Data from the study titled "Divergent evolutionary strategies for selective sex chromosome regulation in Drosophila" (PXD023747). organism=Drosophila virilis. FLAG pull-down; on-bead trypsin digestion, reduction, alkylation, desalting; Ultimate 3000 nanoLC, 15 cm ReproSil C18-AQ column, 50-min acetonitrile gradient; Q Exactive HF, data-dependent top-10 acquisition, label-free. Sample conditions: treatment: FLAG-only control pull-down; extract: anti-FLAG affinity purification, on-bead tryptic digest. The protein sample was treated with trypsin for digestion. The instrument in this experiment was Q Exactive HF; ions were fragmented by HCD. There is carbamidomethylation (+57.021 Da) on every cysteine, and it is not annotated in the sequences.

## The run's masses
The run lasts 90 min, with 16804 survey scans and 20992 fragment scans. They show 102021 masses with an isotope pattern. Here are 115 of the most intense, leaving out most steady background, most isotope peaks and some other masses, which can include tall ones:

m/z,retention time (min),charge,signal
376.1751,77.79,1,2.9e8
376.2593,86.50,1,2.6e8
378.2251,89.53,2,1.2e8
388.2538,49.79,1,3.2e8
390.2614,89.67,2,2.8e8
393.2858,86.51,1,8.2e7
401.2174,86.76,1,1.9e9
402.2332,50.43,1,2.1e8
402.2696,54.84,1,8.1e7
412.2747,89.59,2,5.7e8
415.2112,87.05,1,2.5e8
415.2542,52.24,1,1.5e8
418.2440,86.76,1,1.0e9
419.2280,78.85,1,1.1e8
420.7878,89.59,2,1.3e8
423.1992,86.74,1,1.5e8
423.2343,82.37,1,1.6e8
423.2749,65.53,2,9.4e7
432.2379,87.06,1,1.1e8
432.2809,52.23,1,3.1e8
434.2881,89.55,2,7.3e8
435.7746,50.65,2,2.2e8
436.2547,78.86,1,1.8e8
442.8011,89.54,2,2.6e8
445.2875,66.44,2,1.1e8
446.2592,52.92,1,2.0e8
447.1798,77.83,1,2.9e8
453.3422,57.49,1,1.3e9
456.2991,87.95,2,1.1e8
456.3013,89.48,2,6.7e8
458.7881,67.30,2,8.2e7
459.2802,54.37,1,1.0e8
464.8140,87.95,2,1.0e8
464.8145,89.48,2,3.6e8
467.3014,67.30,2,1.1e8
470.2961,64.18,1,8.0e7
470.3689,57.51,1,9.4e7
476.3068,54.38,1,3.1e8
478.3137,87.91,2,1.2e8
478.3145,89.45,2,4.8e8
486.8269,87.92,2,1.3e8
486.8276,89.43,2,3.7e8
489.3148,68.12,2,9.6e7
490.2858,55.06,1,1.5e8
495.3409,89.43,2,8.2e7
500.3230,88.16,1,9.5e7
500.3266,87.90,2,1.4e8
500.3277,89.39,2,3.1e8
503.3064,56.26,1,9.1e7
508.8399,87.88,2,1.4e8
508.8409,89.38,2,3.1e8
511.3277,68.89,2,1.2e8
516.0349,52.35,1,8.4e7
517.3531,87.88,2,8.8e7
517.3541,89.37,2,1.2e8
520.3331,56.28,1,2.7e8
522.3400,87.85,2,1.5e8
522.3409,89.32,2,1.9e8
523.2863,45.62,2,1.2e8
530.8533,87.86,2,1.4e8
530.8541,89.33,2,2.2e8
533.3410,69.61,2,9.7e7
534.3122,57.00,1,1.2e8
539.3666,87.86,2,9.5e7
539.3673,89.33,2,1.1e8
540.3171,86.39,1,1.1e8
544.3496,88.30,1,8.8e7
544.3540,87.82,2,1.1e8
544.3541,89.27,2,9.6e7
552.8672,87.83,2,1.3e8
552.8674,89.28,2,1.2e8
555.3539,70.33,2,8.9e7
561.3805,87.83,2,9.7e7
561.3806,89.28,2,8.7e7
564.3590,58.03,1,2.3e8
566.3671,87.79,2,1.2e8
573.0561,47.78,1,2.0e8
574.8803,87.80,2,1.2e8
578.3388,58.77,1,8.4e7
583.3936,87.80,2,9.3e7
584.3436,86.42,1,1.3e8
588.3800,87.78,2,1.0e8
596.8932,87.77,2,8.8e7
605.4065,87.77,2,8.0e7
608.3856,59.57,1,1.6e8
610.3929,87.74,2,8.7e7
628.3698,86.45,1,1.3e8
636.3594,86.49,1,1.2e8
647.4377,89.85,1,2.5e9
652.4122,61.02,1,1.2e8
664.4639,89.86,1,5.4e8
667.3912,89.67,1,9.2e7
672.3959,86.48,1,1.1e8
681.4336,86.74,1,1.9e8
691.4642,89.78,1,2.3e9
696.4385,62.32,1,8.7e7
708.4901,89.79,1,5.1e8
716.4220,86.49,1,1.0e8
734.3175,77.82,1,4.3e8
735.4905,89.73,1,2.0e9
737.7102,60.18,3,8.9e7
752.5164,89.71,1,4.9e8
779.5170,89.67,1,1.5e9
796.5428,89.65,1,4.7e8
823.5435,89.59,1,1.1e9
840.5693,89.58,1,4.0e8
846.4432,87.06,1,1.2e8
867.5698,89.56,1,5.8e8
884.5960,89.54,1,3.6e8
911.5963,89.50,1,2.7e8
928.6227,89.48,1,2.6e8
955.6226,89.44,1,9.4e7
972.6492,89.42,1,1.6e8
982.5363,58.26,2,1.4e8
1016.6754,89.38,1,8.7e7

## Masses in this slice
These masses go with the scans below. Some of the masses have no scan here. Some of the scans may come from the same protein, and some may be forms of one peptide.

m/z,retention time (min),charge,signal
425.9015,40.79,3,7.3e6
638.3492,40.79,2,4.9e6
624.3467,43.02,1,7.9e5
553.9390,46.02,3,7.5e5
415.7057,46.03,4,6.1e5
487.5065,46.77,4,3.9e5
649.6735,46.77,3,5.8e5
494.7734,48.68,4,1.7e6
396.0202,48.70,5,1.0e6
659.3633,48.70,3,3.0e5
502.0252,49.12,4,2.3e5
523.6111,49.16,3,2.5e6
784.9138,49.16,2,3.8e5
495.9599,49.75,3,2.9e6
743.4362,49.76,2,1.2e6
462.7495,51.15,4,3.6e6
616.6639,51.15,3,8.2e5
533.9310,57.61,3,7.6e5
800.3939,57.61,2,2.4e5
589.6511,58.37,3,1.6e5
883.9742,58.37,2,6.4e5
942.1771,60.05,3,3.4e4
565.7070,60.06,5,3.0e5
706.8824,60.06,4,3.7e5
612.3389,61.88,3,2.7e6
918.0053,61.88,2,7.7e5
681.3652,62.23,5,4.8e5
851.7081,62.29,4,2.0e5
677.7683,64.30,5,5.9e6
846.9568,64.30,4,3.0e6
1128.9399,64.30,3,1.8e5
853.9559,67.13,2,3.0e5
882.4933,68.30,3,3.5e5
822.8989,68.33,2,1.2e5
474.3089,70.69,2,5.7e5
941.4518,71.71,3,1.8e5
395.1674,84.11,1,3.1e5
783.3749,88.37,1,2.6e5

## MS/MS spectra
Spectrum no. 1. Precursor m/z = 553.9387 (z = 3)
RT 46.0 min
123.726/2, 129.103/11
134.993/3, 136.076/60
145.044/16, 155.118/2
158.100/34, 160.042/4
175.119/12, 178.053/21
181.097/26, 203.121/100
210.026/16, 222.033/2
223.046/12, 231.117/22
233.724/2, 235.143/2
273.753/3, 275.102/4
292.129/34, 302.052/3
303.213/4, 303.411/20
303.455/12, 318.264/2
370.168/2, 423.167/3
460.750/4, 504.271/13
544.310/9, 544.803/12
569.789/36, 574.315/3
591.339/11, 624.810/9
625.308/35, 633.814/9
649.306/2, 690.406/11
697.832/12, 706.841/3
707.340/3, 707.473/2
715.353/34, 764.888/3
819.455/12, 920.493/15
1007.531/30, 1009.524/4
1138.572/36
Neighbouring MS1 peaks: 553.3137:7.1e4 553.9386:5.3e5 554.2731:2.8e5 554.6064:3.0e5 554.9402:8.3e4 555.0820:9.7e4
Labelled peaks: 175.119 [y1], 303.213 [y2], 591.339 [y4], 690.406 [y5], 819.455 [y6], 920.493 [y7], 460.750 [y7++], 1007.531 [y8], 504.271 [y8++], 1138.572 [y9], 569.789 [y9++], 633.814 [y10++], 715.353 [y11++], 764.888 [y12++], 231.117 [b2], 574.315 [y4-NH3], 624.810 [y10-H2O++], 625.308 [y10-NH3++], 706.841 [y11-NH3++], 203.121 [a2], 292.129 [internal YQ], 423.167 [internal YQM], 136.076 [Y immonium], 707.340 [y11-NH3++ isotope]
Call: MVYQMSTEVCKKR, probability 99%

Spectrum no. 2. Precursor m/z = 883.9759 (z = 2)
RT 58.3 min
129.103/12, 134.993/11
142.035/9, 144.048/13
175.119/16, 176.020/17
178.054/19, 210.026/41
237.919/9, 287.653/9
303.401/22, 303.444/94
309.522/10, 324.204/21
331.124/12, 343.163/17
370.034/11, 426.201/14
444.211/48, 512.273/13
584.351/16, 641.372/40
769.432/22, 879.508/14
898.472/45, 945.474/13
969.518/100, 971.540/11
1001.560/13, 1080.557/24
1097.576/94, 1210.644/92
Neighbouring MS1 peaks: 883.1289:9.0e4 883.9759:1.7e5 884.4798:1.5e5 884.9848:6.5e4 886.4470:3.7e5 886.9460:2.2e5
Labelled peaks: 175.119 [y1], 584.351 [y5], 641.372 [y6], 769.432 [y7], 898.472 [y8], 969.518 [y9], 1097.576 [y10], 1210.644 [y11], 444.211 [b4], 1080.557 [y10-NH3], 426.201 [b4-H2O], 331.124 [internal TND], 343.163 [internal NDL]
Call: LTNDLLQAEQGPQALR, probability 99%

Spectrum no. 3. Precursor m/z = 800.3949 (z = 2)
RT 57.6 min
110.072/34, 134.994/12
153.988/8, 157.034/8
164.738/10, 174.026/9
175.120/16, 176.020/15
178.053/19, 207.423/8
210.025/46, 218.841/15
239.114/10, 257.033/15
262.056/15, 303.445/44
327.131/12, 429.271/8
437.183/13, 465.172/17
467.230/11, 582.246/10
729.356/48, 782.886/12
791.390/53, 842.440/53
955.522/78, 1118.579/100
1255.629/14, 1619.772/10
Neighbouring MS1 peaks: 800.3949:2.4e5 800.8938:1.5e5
Labelled peaks: 175.120 [y1], 467.230 [y3], 729.356 [y5], 842.440 [y6], 955.522 [y7], 1118.579 [y8], 1255.629 [y9], 327.131 [b3-H2O], 465.172 [b4-NH3], 791.390 [precursor-H2O++], 239.114 [internal TH], 110.072 [H immonium]
Call: QDTHYLIYVYER, probability 99%

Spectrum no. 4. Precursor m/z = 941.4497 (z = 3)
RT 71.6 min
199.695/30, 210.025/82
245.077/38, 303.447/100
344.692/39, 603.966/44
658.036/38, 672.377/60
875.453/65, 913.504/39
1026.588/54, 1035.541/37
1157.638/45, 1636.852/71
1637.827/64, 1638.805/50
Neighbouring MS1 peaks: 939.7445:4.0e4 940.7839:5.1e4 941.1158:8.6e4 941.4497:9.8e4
Labelled peaks: 672.377 [y6], 913.504 [y8], 1026.588 [y9], 1157.638 [y10], 1636.852 [y14], 875.453 [y15++]
Call: QEDESYGYVLPNHMMLQIAESLPR isolated at M+2, probability 65%; QEDESYGYVLPN(deam)HMMLQIAESLPR isolated at M+1, probability 20%; anything else, probability 15%
A deamidated peptide is hard to tell from a heavier isotope of the unmodified one.

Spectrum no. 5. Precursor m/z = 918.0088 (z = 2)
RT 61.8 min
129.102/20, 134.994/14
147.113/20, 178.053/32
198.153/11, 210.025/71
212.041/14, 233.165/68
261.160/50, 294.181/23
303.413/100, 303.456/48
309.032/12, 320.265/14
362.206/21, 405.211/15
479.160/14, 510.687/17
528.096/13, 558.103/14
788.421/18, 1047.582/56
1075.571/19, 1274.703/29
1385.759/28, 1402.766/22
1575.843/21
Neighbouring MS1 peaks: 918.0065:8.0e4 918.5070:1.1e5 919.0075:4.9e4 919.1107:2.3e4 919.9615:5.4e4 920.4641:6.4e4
Labelled peaks: 147.113 [y1], 294.181 [y2], 1047.582 [y8], 1274.703 [y10], 1402.766 [y11], 261.160 [b2], 362.206 [b3], 1075.571 [b9], 129.102 [y1-H2O], 405.211 [y3-NH3], 233.165 [a2]
Call: LFTAQNIMRPQIQFK, probability 90%

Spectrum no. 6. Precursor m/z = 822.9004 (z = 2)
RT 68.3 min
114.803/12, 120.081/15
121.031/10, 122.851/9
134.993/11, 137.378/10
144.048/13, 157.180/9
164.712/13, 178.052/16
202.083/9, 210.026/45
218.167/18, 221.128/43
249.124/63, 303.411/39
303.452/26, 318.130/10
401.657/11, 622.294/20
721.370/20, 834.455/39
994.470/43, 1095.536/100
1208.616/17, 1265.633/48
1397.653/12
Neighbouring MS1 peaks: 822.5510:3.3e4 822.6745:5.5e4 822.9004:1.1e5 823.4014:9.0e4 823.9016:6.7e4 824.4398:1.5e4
Labelled peaks: 622.294 [y5], 721.370 [y6], 834.455 [y7], 994.470 [y8], 1095.536 [y9], 1208.616 [y10], 1265.633 [y11], 249.124 [b2], 221.128 [a2], 120.081 [F immonium]
Call: TFMGITCLVQMSTR, probability 99%

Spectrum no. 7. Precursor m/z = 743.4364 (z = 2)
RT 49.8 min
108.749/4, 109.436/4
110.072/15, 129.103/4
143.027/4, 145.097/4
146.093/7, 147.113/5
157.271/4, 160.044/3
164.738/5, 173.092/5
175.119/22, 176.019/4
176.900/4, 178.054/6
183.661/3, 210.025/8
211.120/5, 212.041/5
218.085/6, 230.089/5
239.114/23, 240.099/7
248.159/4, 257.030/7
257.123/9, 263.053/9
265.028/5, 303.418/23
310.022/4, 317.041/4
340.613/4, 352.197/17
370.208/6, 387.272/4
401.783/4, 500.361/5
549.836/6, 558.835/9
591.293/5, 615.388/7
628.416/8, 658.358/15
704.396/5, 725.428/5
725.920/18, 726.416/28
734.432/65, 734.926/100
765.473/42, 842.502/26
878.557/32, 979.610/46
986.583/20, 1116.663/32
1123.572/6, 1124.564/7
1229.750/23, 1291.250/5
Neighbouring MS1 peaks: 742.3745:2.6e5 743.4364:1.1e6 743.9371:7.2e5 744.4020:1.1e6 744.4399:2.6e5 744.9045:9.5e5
Labelled peaks: 175.119 [y1], 387.272 [y3], 500.361 [y4], 628.416 [y5], 765.473 [y6], 878.557 [y7], 979.610 [y8], 1116.663 [y9], 558.835 [y9++], 1229.750 [y10], 257.123 [b2], 370.208 [b3], 549.836 [y9-H2O++], 239.114 [b2-H2O], 240.099 [b2-NH3], 352.197 [b3-H2O], 591.293 [b5-NH3], 734.432 [precursor-H2O++], 734.926 [precursor-NH3++], 110.072 [H immonium]
Call: QQLHTLHQIVLR, probability 99%

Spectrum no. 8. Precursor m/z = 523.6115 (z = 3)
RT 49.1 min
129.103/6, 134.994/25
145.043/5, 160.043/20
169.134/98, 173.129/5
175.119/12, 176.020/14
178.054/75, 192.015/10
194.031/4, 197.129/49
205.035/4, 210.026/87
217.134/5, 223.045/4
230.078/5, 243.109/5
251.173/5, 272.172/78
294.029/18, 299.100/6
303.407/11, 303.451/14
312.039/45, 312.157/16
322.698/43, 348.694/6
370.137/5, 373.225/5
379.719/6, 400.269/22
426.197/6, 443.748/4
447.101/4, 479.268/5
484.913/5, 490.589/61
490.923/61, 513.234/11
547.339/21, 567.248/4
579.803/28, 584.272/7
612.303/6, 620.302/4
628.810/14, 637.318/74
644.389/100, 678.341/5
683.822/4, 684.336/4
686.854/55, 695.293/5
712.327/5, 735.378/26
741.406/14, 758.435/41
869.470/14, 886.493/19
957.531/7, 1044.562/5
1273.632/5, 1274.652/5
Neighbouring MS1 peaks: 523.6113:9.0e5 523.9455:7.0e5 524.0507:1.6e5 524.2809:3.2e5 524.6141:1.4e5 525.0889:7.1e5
Labelled peaks: 175.119 [y1], 272.172 [y2], 400.269 [y3], 547.339 [y4], 644.389 [y5], 322.698 [y5++], 758.435 [y6], 379.719 [y6++], 886.493 [y7], 443.748 [y7++], 957.531 [y8], 479.268 [y8++], 1044.562 [y9], 579.803 [y10++], 1273.632 [y11], 637.318 [y11++], 686.854 [y12++], 735.378 [y13++], 490.589 [y13+++], 197.129 [b2], 612.303 [b6], 741.406 [y6-NH3], 869.470 [y7-NH3], 628.810 [y11-NH3++], 678.341 [y12-NH3++], 169.134 [a2], 230.078 [internal DN], 243.109 [internal QN], 312.157 [internal PVD], 373.225 [internal PFK], 426.197 [internal PVDN], 513.234 [internal PVDNS], 584.272 [internal PVDNSA], 490.923 [y13+++ isotope]
Call: VPVDNSAQNPFKPR, probability 99%

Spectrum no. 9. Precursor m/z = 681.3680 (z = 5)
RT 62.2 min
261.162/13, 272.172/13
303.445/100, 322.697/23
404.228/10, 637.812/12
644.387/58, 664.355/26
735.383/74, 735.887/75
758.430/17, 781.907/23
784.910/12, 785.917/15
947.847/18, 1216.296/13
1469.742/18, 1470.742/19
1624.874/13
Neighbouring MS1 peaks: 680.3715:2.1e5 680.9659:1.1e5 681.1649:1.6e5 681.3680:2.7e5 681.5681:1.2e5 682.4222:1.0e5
Labelled peaks: 272.172 [y2], 644.387 [y5], 322.697 [y5++], 758.430 [y6], 1469.742 [y13], 735.383 [y13++], 784.910 [y14++], 261.162 [b2], 404.228 [internal QFK], 735.887 [y13++ isotope], 1470.742 [y13 isotope]
Call: LFTAQNIM(ox)RPQIQFKVPVDNSAQNPFKPR isolated at M+2, probability 55%; anything else, probability 45%

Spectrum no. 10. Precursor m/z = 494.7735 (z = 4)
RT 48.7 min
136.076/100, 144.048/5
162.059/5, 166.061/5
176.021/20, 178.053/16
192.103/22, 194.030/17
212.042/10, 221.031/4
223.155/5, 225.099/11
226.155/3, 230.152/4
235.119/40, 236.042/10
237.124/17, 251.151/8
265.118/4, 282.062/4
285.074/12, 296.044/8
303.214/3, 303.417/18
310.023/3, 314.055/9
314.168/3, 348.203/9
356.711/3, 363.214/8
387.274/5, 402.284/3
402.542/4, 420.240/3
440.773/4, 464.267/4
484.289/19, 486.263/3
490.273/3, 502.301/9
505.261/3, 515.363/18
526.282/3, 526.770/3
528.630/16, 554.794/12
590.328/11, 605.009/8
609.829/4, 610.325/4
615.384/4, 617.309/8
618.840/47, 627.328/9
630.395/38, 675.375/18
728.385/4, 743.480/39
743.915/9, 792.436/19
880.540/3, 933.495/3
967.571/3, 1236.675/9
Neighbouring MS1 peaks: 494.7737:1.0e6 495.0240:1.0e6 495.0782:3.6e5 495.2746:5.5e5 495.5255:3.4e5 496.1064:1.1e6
Labelled peaks: 303.214 [y2], 402.284 [y3], 515.363 [y4], 630.395 [y5], 743.480 [y6], 880.540 [y7], 440.773 [y7++], 967.571 [y8], 484.289 [y8++], 590.328 [y10++], 1236.675 [y11], 618.840 [y11++], 675.375 [y12++], 743.915 [y13++], 792.436 [y14++], 528.630 [y14+++], 605.009 [y16+++], 265.118 [b2], 490.273 [b4], 627.328 [b5], 314.168 [b5++], 505.261 [b9++], 617.309 [b11++], 609.829 [y11-H2O++], 610.325 [y11-NH3++], 237.124 [a2], 223.155 [internal HI-CO], 225.099 [internal SH], 226.155 [internal KP], 230.152 [internal TK], 235.119 [internal PH], 251.151 [internal HI], 348.203 [internal PHI], 363.214 [internal KPH], 136.076 [Y immonium]
Call: YTKPHIGPDSHLDLVRK, probability 99%

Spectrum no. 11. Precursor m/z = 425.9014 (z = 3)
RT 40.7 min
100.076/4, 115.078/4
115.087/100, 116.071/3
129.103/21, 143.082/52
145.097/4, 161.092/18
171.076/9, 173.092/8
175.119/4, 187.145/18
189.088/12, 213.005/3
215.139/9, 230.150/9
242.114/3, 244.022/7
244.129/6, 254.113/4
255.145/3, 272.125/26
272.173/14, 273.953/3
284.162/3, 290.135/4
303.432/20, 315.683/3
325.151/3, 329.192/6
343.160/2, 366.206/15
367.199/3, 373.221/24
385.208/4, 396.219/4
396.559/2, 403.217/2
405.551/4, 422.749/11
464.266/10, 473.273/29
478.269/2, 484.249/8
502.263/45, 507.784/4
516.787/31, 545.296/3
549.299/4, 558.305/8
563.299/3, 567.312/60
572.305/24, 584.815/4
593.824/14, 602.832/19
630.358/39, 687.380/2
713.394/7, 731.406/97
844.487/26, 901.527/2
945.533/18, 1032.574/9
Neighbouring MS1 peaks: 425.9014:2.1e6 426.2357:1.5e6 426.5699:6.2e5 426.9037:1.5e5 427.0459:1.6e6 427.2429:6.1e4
Labelled peaks: 175.119 [y1], 272.173 [y2], 373.221 [y3], 502.263 [y4], 630.358 [y5], 315.683 [y5++], 731.406 [y6], 366.206 [y6++], 844.487 [y7], 422.749 [y7++], 945.533 [y8], 473.273 [y8++], 1032.574 [y9], 516.787 [y9++], 567.312 [y10++], 602.832 [y11++], 143.082 [b2], 244.129 [b3], 545.296 [b6], 255.145 [y2-NH3], 484.249 [y4-H2O], 713.394 [y6-H2O], 464.266 [y8-H2O++], 507.784 [y9-H2O++], 558.305 [y10-H2O++], 593.824 [y11-H2O++], 115.087 [a2], 145.097 [internal AT-CO], 161.092 [internal TS-CO], 171.076 [internal TS-H2O], 173.092 [internal AT], 187.145 [internal TI-CO], 189.088 [internal TS], 215.139 [internal TI], 230.150 [internal TK], 272.125 [internal TST-H2O], 290.135 [internal TST], 403.217 [internal TSTI]
Call: AATSTITKETPR, probability 99%

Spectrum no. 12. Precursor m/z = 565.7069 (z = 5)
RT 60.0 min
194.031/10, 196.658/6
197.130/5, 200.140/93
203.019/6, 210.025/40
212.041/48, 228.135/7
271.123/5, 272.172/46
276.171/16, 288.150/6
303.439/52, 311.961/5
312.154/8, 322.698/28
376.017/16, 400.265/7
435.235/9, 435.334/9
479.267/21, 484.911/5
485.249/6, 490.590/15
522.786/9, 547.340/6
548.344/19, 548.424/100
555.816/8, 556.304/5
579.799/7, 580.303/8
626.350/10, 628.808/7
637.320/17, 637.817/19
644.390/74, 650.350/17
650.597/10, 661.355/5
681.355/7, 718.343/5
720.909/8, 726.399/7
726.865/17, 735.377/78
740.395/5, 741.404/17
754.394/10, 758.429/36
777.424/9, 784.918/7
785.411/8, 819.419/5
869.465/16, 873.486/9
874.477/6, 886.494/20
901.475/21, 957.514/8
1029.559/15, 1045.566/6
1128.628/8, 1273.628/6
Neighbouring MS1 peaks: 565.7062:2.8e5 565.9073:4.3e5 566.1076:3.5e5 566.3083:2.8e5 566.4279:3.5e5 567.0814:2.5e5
Compared with scan 8, this peptide measures about 1255.69 Da heavier. Recurring here: that scan's y7, y8, y8++, y10++, y11, y11++, y13++ and y13+++.
Labelled peaks: 272.172 [y2], 400.265 [y3], 547.340 [y4], 644.390 [y5], 322.698 [y5++], 758.429 [y6], 886.494 [y7], 957.514 [y8], 479.267 [y8++], 522.786 [y9++], 579.799 [y10++], 1273.628 [y11], 637.320 [y11++], 735.377 [y13++], 490.590 [y13+++], 784.918 [y14++], 228.135 [b2], 740.395 [b6], 556.304 [b14+++], 741.404 [y6-NH3], 869.465 [y7-NH3], 435.235 [y7-NH3++], 628.808 [y11-NH3++], 726.865 [y13-NH3++], 200.140 [a2], 197.130 [internal VP], 276.171 [internal FK], 288.150 [internal MR], 312.154 [internal PVD], 580.303 [y10++ isotope], 637.817 [y11++ isotope]
Call: NIMRPQIQFKVPVDNSAQNPFKPR, probability 99%

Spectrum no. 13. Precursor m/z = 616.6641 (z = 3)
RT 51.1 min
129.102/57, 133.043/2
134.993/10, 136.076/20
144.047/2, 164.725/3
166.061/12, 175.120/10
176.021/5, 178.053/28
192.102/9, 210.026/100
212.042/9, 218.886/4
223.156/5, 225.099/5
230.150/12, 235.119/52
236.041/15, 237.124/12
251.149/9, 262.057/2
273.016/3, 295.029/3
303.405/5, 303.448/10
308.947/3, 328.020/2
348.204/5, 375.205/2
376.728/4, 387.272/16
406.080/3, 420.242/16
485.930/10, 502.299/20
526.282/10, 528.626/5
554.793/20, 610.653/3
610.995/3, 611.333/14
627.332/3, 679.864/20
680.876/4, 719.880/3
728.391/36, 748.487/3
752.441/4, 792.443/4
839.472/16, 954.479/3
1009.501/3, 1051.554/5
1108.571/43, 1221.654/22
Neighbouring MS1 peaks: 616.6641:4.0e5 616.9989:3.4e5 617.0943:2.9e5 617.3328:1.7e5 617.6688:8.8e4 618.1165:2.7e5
Relative to scan 10, the neutral mass is about 128.09 Da lighter. The peaks in common include scan 10's b5. Moved by the same mass, divided by the ion's charge: scan 10's y2 to 175.120 (y1 here), y4 to 387.272 (y3 here), y5 to 502.299 (y4 here), y7 to 752.441 (y6 here), y7++ to 376.728 (y6++ here).
Labelled peaks: 175.120 [y1], 387.272 [y3], 502.299 [y4], 752.441 [y6], 376.728 [y6++], 839.472 [y7], 420.242 [y7++], 1051.554 [y9], 526.282 [y9++], 1108.571 [y10], 554.793 [y10++], 1221.654 [y11], 611.333 [y11++], 679.864 [y12++], 728.391 [y13++], 485.930 [y13+++], 792.443 [y14++], 528.626 [y14+++], 627.332 [b5], 1009.501 [b9], 719.880 [y13-NH3++], 375.205 [b3-H2O], 237.124 [a2], 610.653 [precursor-H2O+++], 610.995 [precursor-NH3+++], 223.156 [internal HI-CO], 225.099 [internal SH], 230.150 [internal TK], 235.119 [internal PH], 251.149 [internal HI], 348.204 [internal PHI], 136.076 [Y immonium]
Call: YTKPHIGPDSHLDLVR, probability 99%

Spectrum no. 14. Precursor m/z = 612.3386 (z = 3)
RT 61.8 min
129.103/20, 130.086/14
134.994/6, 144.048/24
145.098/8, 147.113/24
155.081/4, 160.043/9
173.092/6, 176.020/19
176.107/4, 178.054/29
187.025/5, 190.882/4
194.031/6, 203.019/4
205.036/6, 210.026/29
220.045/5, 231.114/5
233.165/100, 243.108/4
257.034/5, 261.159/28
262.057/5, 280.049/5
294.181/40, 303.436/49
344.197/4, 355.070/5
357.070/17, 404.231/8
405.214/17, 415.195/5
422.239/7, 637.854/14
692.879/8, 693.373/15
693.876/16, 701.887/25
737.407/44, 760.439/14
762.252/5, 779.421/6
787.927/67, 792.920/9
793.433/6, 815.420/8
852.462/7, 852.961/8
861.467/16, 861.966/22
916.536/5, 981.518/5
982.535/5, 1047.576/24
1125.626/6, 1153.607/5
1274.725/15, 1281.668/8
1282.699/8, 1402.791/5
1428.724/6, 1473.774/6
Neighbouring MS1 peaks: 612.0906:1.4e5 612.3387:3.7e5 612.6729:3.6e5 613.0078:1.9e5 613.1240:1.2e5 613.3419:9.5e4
The same neutral mass as scan 5, in a different charge state and at about the same time. The peaks in common include scan 5's b2, y1, y2 and y8.
Labelled peaks: 147.113 [y1], 294.181 [y2], 422.239 [y3], 760.439 [y6], 916.536 [y7], 1047.576 [y8], 637.854 [y10++], 701.887 [y11++], 737.407 [y12++], 787.927 [y13++], 861.467 [y14++], 261.159 [b2], 129.103 [y1-H2O], 130.086 [y1-NH3], 404.231 [y3-H2O], 405.214 [y3-NH3], 693.373 [y11-NH3++], 779.421 [y13-NH3++], 852.462 [y14-H2O++], 344.197 [b3-H2O], 233.165 [a2], 145.098 [internal TA-CO], 155.081 [internal TA-H2O], 173.092 [internal TA], 243.108 [internal QN], 415.195 [internal TAQN], 693.876 [y11-NH3++ isotope], 852.961 [y14-H2O++ isotope], 861.966 [y14++ isotope]
Call: LFTAQNIMRPQIQFK, probability 99%

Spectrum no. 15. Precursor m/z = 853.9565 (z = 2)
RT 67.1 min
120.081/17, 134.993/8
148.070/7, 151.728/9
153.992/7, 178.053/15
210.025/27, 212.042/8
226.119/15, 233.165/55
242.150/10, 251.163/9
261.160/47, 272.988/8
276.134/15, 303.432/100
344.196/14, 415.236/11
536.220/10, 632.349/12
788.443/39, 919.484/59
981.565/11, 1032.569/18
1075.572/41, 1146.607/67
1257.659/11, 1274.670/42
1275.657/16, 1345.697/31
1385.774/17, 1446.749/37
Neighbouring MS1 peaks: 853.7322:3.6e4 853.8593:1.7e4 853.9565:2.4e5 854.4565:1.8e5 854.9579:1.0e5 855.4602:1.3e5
Against scan 5, the neutral mass is about 128.10 Da lighter. The peaks in common include that scan's b2 and b9. Moved by the same mass: that scan's y10 to 1146.607 (y9 here), y11 to 1274.670 (y10 here).
Labelled peaks: 632.349 [y5], 1032.569 [y8], 1146.607 [y9], 1274.670 [y10], 1345.697 [y11], 1446.749 [y12], 261.160 [b2], 788.443 [b7], 919.484 [b8], 1075.572 [b9], 276.134 [y2-H2O], 1257.659 [y10-NH3], 344.196 [b3-H2O], 415.236 [b4-H2O], 233.165 [a2], 226.119 [internal PQ], 242.150 [internal QI], 120.081 [F immonium]
Call: LFTAQNIMRPQIQF, probability 99%

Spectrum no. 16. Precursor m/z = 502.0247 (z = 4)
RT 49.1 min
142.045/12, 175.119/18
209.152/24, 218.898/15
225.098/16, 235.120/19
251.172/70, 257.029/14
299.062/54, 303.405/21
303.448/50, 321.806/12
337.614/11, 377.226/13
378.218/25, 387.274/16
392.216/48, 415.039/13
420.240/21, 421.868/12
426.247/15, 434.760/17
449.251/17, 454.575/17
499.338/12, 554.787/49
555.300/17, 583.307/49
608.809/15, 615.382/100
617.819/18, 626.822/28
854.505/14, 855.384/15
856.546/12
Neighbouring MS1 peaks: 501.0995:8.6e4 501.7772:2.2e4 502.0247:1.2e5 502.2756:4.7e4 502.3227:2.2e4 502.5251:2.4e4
Labelled peaks: 175.119 [y1], 387.274 [y3], 615.382 [y5], 420.240 [y7++], 554.787 [y10++], 392.216 [b6++], 583.307 [b10++], 626.822 [b11++], 617.819 [b11-H2O++]
Call: RYTKPHIGPDSHLDLVR isolated at M+1, probability 90%

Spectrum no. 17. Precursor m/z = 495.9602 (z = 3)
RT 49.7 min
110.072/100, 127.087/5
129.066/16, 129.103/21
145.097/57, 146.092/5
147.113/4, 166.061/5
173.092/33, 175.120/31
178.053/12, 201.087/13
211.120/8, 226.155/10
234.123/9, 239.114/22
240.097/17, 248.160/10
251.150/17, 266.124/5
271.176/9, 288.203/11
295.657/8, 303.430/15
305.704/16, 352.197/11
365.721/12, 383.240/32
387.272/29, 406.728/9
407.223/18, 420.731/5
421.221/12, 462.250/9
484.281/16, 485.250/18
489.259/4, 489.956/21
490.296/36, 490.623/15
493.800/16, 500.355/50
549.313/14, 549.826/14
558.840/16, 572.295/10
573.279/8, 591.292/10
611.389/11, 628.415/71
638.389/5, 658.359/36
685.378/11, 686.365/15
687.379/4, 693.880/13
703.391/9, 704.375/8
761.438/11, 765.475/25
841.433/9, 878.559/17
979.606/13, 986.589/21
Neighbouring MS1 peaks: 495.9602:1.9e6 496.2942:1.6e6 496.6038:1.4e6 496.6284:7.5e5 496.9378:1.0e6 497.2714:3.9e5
The same neutral mass as scan 7, in a different charge state and at about the same time. Recurring here: scan 7's y1, y3, y4, y5, y6, y7, y8 and y9++.
Labelled peaks: 175.120 [y1], 288.203 [y2], 387.272 [y3], 500.355 [y4], 628.415 [y5], 765.475 [y6], 383.240 [y6++], 878.559 [y7], 979.606 [y8], 558.840 [y9++], 271.176 [y2-NH3], 611.389 [y5-NH3], 549.826 [y9-H2O++], 239.114 [b2-H2O], 240.097 [b2-NH3], 352.197 [b3-H2O], 489.259 [b4-H2O], 591.292 [b5-NH3], 295.657 [b5-H2O++], 703.391 [b6-H2O], 704.375 [b6-NH3], 841.433 [b7-NH3], 420.731 [b7-H2O++], 421.221 [b7-NH3++], 485.250 [b8-NH3++], 489.956 [precursor-H2O+++], 251.150 [internal LH], 266.124 [internal HQ], 110.072 [H immonium], 490.296 [precursor-H2O+++ isotope]
Call: QQLHTLHQIVLR, probability 99%

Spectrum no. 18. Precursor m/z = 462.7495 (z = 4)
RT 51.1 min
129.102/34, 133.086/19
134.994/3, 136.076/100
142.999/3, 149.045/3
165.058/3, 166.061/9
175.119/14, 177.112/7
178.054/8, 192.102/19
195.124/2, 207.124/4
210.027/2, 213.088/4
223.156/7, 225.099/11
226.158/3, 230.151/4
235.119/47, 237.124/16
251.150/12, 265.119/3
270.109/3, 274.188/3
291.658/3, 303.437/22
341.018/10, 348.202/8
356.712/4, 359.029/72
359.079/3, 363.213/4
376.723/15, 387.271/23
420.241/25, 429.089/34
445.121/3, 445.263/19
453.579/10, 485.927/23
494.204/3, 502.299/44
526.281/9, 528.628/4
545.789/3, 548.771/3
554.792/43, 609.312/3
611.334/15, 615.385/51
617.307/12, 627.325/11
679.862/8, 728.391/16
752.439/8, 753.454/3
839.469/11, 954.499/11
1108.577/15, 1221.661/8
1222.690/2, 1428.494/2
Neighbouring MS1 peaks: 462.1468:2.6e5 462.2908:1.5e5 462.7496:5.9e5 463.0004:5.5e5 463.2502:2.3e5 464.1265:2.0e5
The same neutral mass as scan 13, in a different charge state and at about the same time. Shared peaks include that scan's y10, y10++, y11, y11++, y12++, y13++, y13+++ and y14+++.
Labelled peaks: 175.119 [y1], 274.188 [y2], 387.271 [y3], 502.299 [y4], 615.385 [y5], 752.439 [y6], 376.723 [y6++], 839.469 [y7], 420.241 [y7++], 954.499 [y8], 526.281 [y9++], 1108.577 [y10], 554.792 [y10++], 1221.661 [y11], 611.334 [y11++], 679.862 [y12++], 453.579 [y12+++], 728.391 [y13++], 485.927 [y13+++], 528.628 [y14+++], 265.119 [b2], 627.325 [b5], 548.771 [b10++], 617.307 [b11++], 545.789 [y10-H2O++], 609.312 [b5-H2O], 237.124 [a2], 207.124 [internal PH-CO], 213.088 [internal PD], 223.156 [internal HI-CO], 225.099 [internal SH], 226.158 [internal KP], 230.151 [internal TK], 235.119 [internal PH], 251.150 [internal HI], 270.109 [internal GPD], 348.202 [internal PHI], 363.213 [internal KPH], 136.076 [Y immonium]
Call: YTKPHIGPDSHLDLVR, probability 99%

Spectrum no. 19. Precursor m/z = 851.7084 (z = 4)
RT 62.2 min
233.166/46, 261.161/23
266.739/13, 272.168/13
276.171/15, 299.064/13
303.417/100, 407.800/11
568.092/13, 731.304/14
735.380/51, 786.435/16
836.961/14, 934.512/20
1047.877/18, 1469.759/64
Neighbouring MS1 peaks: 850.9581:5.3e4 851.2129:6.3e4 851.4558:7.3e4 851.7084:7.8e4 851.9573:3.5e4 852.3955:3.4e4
Labelled peaks: 272.168 [y2], 1469.759 [y13], 735.380 [y13++], 261.161 [b2], 233.166 [a2], 276.171 [internal FK]
Call: LFTAQNIM(ox)RPQIQFKVPVDNSAQNPFKPR isolated at M+3, probability 55%; anything else, probability 45%

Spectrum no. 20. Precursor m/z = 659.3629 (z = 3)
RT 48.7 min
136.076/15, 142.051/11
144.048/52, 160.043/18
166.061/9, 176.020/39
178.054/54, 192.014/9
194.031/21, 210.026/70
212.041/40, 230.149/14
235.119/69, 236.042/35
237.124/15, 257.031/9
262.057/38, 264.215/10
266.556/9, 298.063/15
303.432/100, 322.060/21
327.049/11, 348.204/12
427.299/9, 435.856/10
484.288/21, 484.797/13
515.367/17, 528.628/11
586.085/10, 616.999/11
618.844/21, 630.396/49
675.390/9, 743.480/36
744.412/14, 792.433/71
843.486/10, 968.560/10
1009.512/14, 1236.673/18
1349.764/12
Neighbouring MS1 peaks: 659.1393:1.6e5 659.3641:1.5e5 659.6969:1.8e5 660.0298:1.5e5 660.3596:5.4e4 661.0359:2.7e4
The same neutral mass as scan 10, at another charge and at about the same time. The peaks in common include that scan's y5, y6, y8++, y11, y11++, y12++, y14++ and y14+++.
Labelled peaks: 515.367 [y4], 630.396 [y5], 743.480 [y6], 484.288 [y8++], 1236.673 [y11], 618.844 [y11++], 1349.764 [y12], 675.390 [y12++], 792.433 [y14++], 528.628 [y14+++], 1009.512 [b9], 237.124 [a2], 348.204 [internal PHI], 136.076 [Y immonium]
Call: YTKPHIGPDSHLDLVRK, probability 90%

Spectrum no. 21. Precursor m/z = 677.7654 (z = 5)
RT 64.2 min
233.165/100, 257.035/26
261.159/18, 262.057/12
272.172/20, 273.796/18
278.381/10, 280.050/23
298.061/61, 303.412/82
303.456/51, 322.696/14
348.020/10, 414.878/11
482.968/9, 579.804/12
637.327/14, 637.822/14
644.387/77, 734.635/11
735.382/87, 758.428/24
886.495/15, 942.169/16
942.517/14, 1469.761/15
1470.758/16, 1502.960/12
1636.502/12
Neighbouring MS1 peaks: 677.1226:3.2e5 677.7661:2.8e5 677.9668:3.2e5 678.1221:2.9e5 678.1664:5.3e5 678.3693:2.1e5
Relative to scan 12, this peptide measures about 560.29 Da heavier. Shared peaks include that scan's y2, y5, y5++, y6, y7, y10++, y11++ and y13++.
Labelled peaks: 272.172 [y2], 644.387 [y5], 322.696 [y5++], 758.428 [y6], 886.495 [y7], 579.804 [y10++], 637.327 [y11++], 1469.761 [y13], 735.382 [y13++], 942.169 [y24+++], 261.159 [b2], 233.165 [a2], 1470.758 [y13 isotope]
Call: LFTAQNIMRPQIQFKVPVDNSAQNPFKPR, probability 90%

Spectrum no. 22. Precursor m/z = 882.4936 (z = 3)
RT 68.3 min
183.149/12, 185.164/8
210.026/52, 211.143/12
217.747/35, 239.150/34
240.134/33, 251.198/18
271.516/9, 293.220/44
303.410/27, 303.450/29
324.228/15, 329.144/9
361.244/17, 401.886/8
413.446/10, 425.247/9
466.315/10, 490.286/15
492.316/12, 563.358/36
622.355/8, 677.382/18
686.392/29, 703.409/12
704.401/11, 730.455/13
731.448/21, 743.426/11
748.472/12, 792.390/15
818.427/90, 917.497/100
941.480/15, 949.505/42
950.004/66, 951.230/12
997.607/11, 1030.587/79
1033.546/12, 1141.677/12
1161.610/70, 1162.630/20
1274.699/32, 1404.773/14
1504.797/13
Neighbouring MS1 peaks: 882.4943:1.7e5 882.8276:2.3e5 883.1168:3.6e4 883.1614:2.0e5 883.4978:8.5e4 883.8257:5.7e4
Labelled peaks: 361.244 [y3], 490.286 [y4], 703.409 [y6], 818.427 [y7], 917.497 [y8], 1030.587 [y9], 1161.610 [y10], 1274.699 [y11], 1504.797 [y13], 949.505 [y17++], 1033.546 [y19++], 748.472 [b7], 1141.677 [b11], 686.392 [b13++], 239.150 [b2-H2O], 240.134 [b2-NH3], 563.358 [b5-NH3], 730.455 [b7-H2O], 731.448 [b7-NH3], 677.382 [b13-H2O++], 183.149 [internal PL-CO], 211.143 [internal PL], 324.228 [internal PLL], 329.144 [internal VDN], 492.316 [internal PLLPA], 950.004 [y17++ isotope]
Call: QKPLLPAPPAQTELMLVDNVETLK, probability 90%

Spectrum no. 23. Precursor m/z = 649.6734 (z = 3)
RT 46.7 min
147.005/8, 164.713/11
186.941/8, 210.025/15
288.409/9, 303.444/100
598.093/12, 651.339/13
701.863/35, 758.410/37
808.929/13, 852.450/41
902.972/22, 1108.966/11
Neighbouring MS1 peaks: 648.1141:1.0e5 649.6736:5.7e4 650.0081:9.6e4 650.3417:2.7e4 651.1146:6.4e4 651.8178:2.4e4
Relative to scan 11, this peptide measures about 671.32 Da heavier. Shifted by that mass, divided by the ion's charge: scan 11's y5++ to 651.339 (y11++ here), y6++ to 701.863 (y12++ here), y7++ to 758.410 (y13++ here), y8++ to 808.929 (y14++ here), y9++ to 852.450 (y15++ here).
Labelled peaks: 651.339 [y11++], 701.863 [y12++], 758.410 [y13++], 808.929 [y14++], 852.450 [y15++], 902.972 [y16++]
Call: AATSTITKETPRAGSWNR, probability 90%

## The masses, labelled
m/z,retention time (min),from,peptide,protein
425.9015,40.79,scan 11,AATSTITKETPR,Exosome complex component 10 homolog (B4M173)
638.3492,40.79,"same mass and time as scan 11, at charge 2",AATSTITKETPR,Exosome complex component 10 homolog (B4M173)
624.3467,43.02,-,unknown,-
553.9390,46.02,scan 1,MVYQMSTEVCKKR,Exosome complex component 10 homolog (B4M173)
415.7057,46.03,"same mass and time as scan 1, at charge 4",MVYQMSTEVCKKR,Exosome complex component 10 homolog (B4M173)
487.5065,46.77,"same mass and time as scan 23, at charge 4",AATSTITKETPRAGSWNR,Exosome complex component 10 homolog (B4M173)
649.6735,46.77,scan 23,AATSTITKETPRAGSWNR,Exosome complex component 10 homolog (B4M173)
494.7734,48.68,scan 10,YTKPHIGPDSHLDLVRK,Exosome complex component 10 homolog (B4M173)
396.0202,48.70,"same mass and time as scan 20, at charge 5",YTKPHIGPDSHLDLVRK,Exosome complex component 10 homolog (B4M173)
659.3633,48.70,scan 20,YTKPHIGPDSHLDLVRK,Exosome complex component 10 homolog (B4M173)
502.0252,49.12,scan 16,RYTKPHIGPDSHLDLVR isolated at M+1,Exosome complex component 10 homolog (B4M173)
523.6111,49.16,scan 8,VPVDNSAQNPFKPR,Exosome complex component 10 homolog (B4M173)
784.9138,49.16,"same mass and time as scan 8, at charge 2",VPVDNSAQNPFKPR,Exosome complex component 10 homolog (B4M173)
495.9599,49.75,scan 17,QQLHTLHQIVLR,Exosome complex component 10 homolog (B4M173)
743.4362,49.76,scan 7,QQLHTLHQIVLR,Exosome complex component 10 homolog (B4M173)
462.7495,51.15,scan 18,YTKPHIGPDSHLDLVR,Exosome complex component 10 homolog (B4M173)
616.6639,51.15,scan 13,YTKPHIGPDSHLDLVR,Exosome complex component 10 homolog (B4M173)
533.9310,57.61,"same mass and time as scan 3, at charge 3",QDTHYLIYVYER,Exosome complex component 10 homolog (B4M173)
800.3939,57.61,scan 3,QDTHYLIYVYER,Exosome complex component 10 homolog (B4M173)
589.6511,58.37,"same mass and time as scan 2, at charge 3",LTNDLLQAEQGPQALR,Exosome complex component 10 homolog (B4M173)
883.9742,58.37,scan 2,LTNDLLQAEQGPQALR,Exosome complex component 10 homolog (B4M173)
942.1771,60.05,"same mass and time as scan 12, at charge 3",NIMRPQIQFKVPVDNSAQNPFKPR,Exosome complex component 10 homolog (B4M173)
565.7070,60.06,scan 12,NIMRPQIQFKVPVDNSAQNPFKPR,Exosome complex component 10 homolog (B4M173)
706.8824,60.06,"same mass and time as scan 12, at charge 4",NIMRPQIQFKVPVDNSAQNPFKPR,Exosome complex component 10 homolog (B4M173)
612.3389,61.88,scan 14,LFTAQNIMRPQIQFK,Exosome complex component 10 homolog (B4M173)
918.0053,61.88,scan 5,LFTAQNIMRPQIQFK,Exosome complex component 10 homolog (B4M173)
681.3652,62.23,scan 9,LFTAQNIM(ox)RPQIQFKVPVDNSAQNPFKPR isolated at M+2 (uncertain),"Exosome complex component 10 homolog (B4M173), if the peptide is right"
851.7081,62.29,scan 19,LFTAQNIM(ox)RPQIQFKVPVDNSAQNPFKPR isolated at M+3 (uncertain),"Exosome complex component 10 homolog (B4M173), if the peptide is right"
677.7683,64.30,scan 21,LFTAQNIMRPQIQFKVPVDNSAQNPFKPR,Exosome complex component 10 homolog (B4M173)
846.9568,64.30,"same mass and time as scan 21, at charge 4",LFTAQNIMRPQIQFKVPVDNSAQNPFKPR,Exosome complex component 10 homolog (B4M173)
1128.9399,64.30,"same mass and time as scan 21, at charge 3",LFTAQNIMRPQIQFKVPVDNSAQNPFKPR,Exosome complex component 10 homolog (B4M173)
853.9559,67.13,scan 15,LFTAQNIMRPQIQF,Exosome complex component 10 homolog (B4M173)
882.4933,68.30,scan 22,QKPLLPAPPAQTELMLVDNVETLK,Exosome complex component 10 homolog (B4M173)
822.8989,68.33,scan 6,TFMGITCLVQMSTR,Exosome complex component 10 homolog (B4M173)
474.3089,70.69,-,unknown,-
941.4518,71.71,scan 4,QEDESYGYVLPNHMMLQIAESLPR isolated at M+2 (uncertain),Exosome complex component 10 homolog (B4M173)
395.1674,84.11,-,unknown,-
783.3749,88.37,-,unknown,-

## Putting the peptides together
- Scans 1, 2, 3, 4, 5, 6, 7, 8, 10, 11, 12, 13, 14, 15, 16, 17, 18, 20, 21, 22 and 23: 17 peptides of Exosome complex component 10 homolog (Dvir\GJ23053, B4M173). These scans cover residues 152-169, 186-214, 261-284, 307-320, 425-482, 508-531 and 549-560 of its 904 residues. Scans 9 and 19 may belong here too.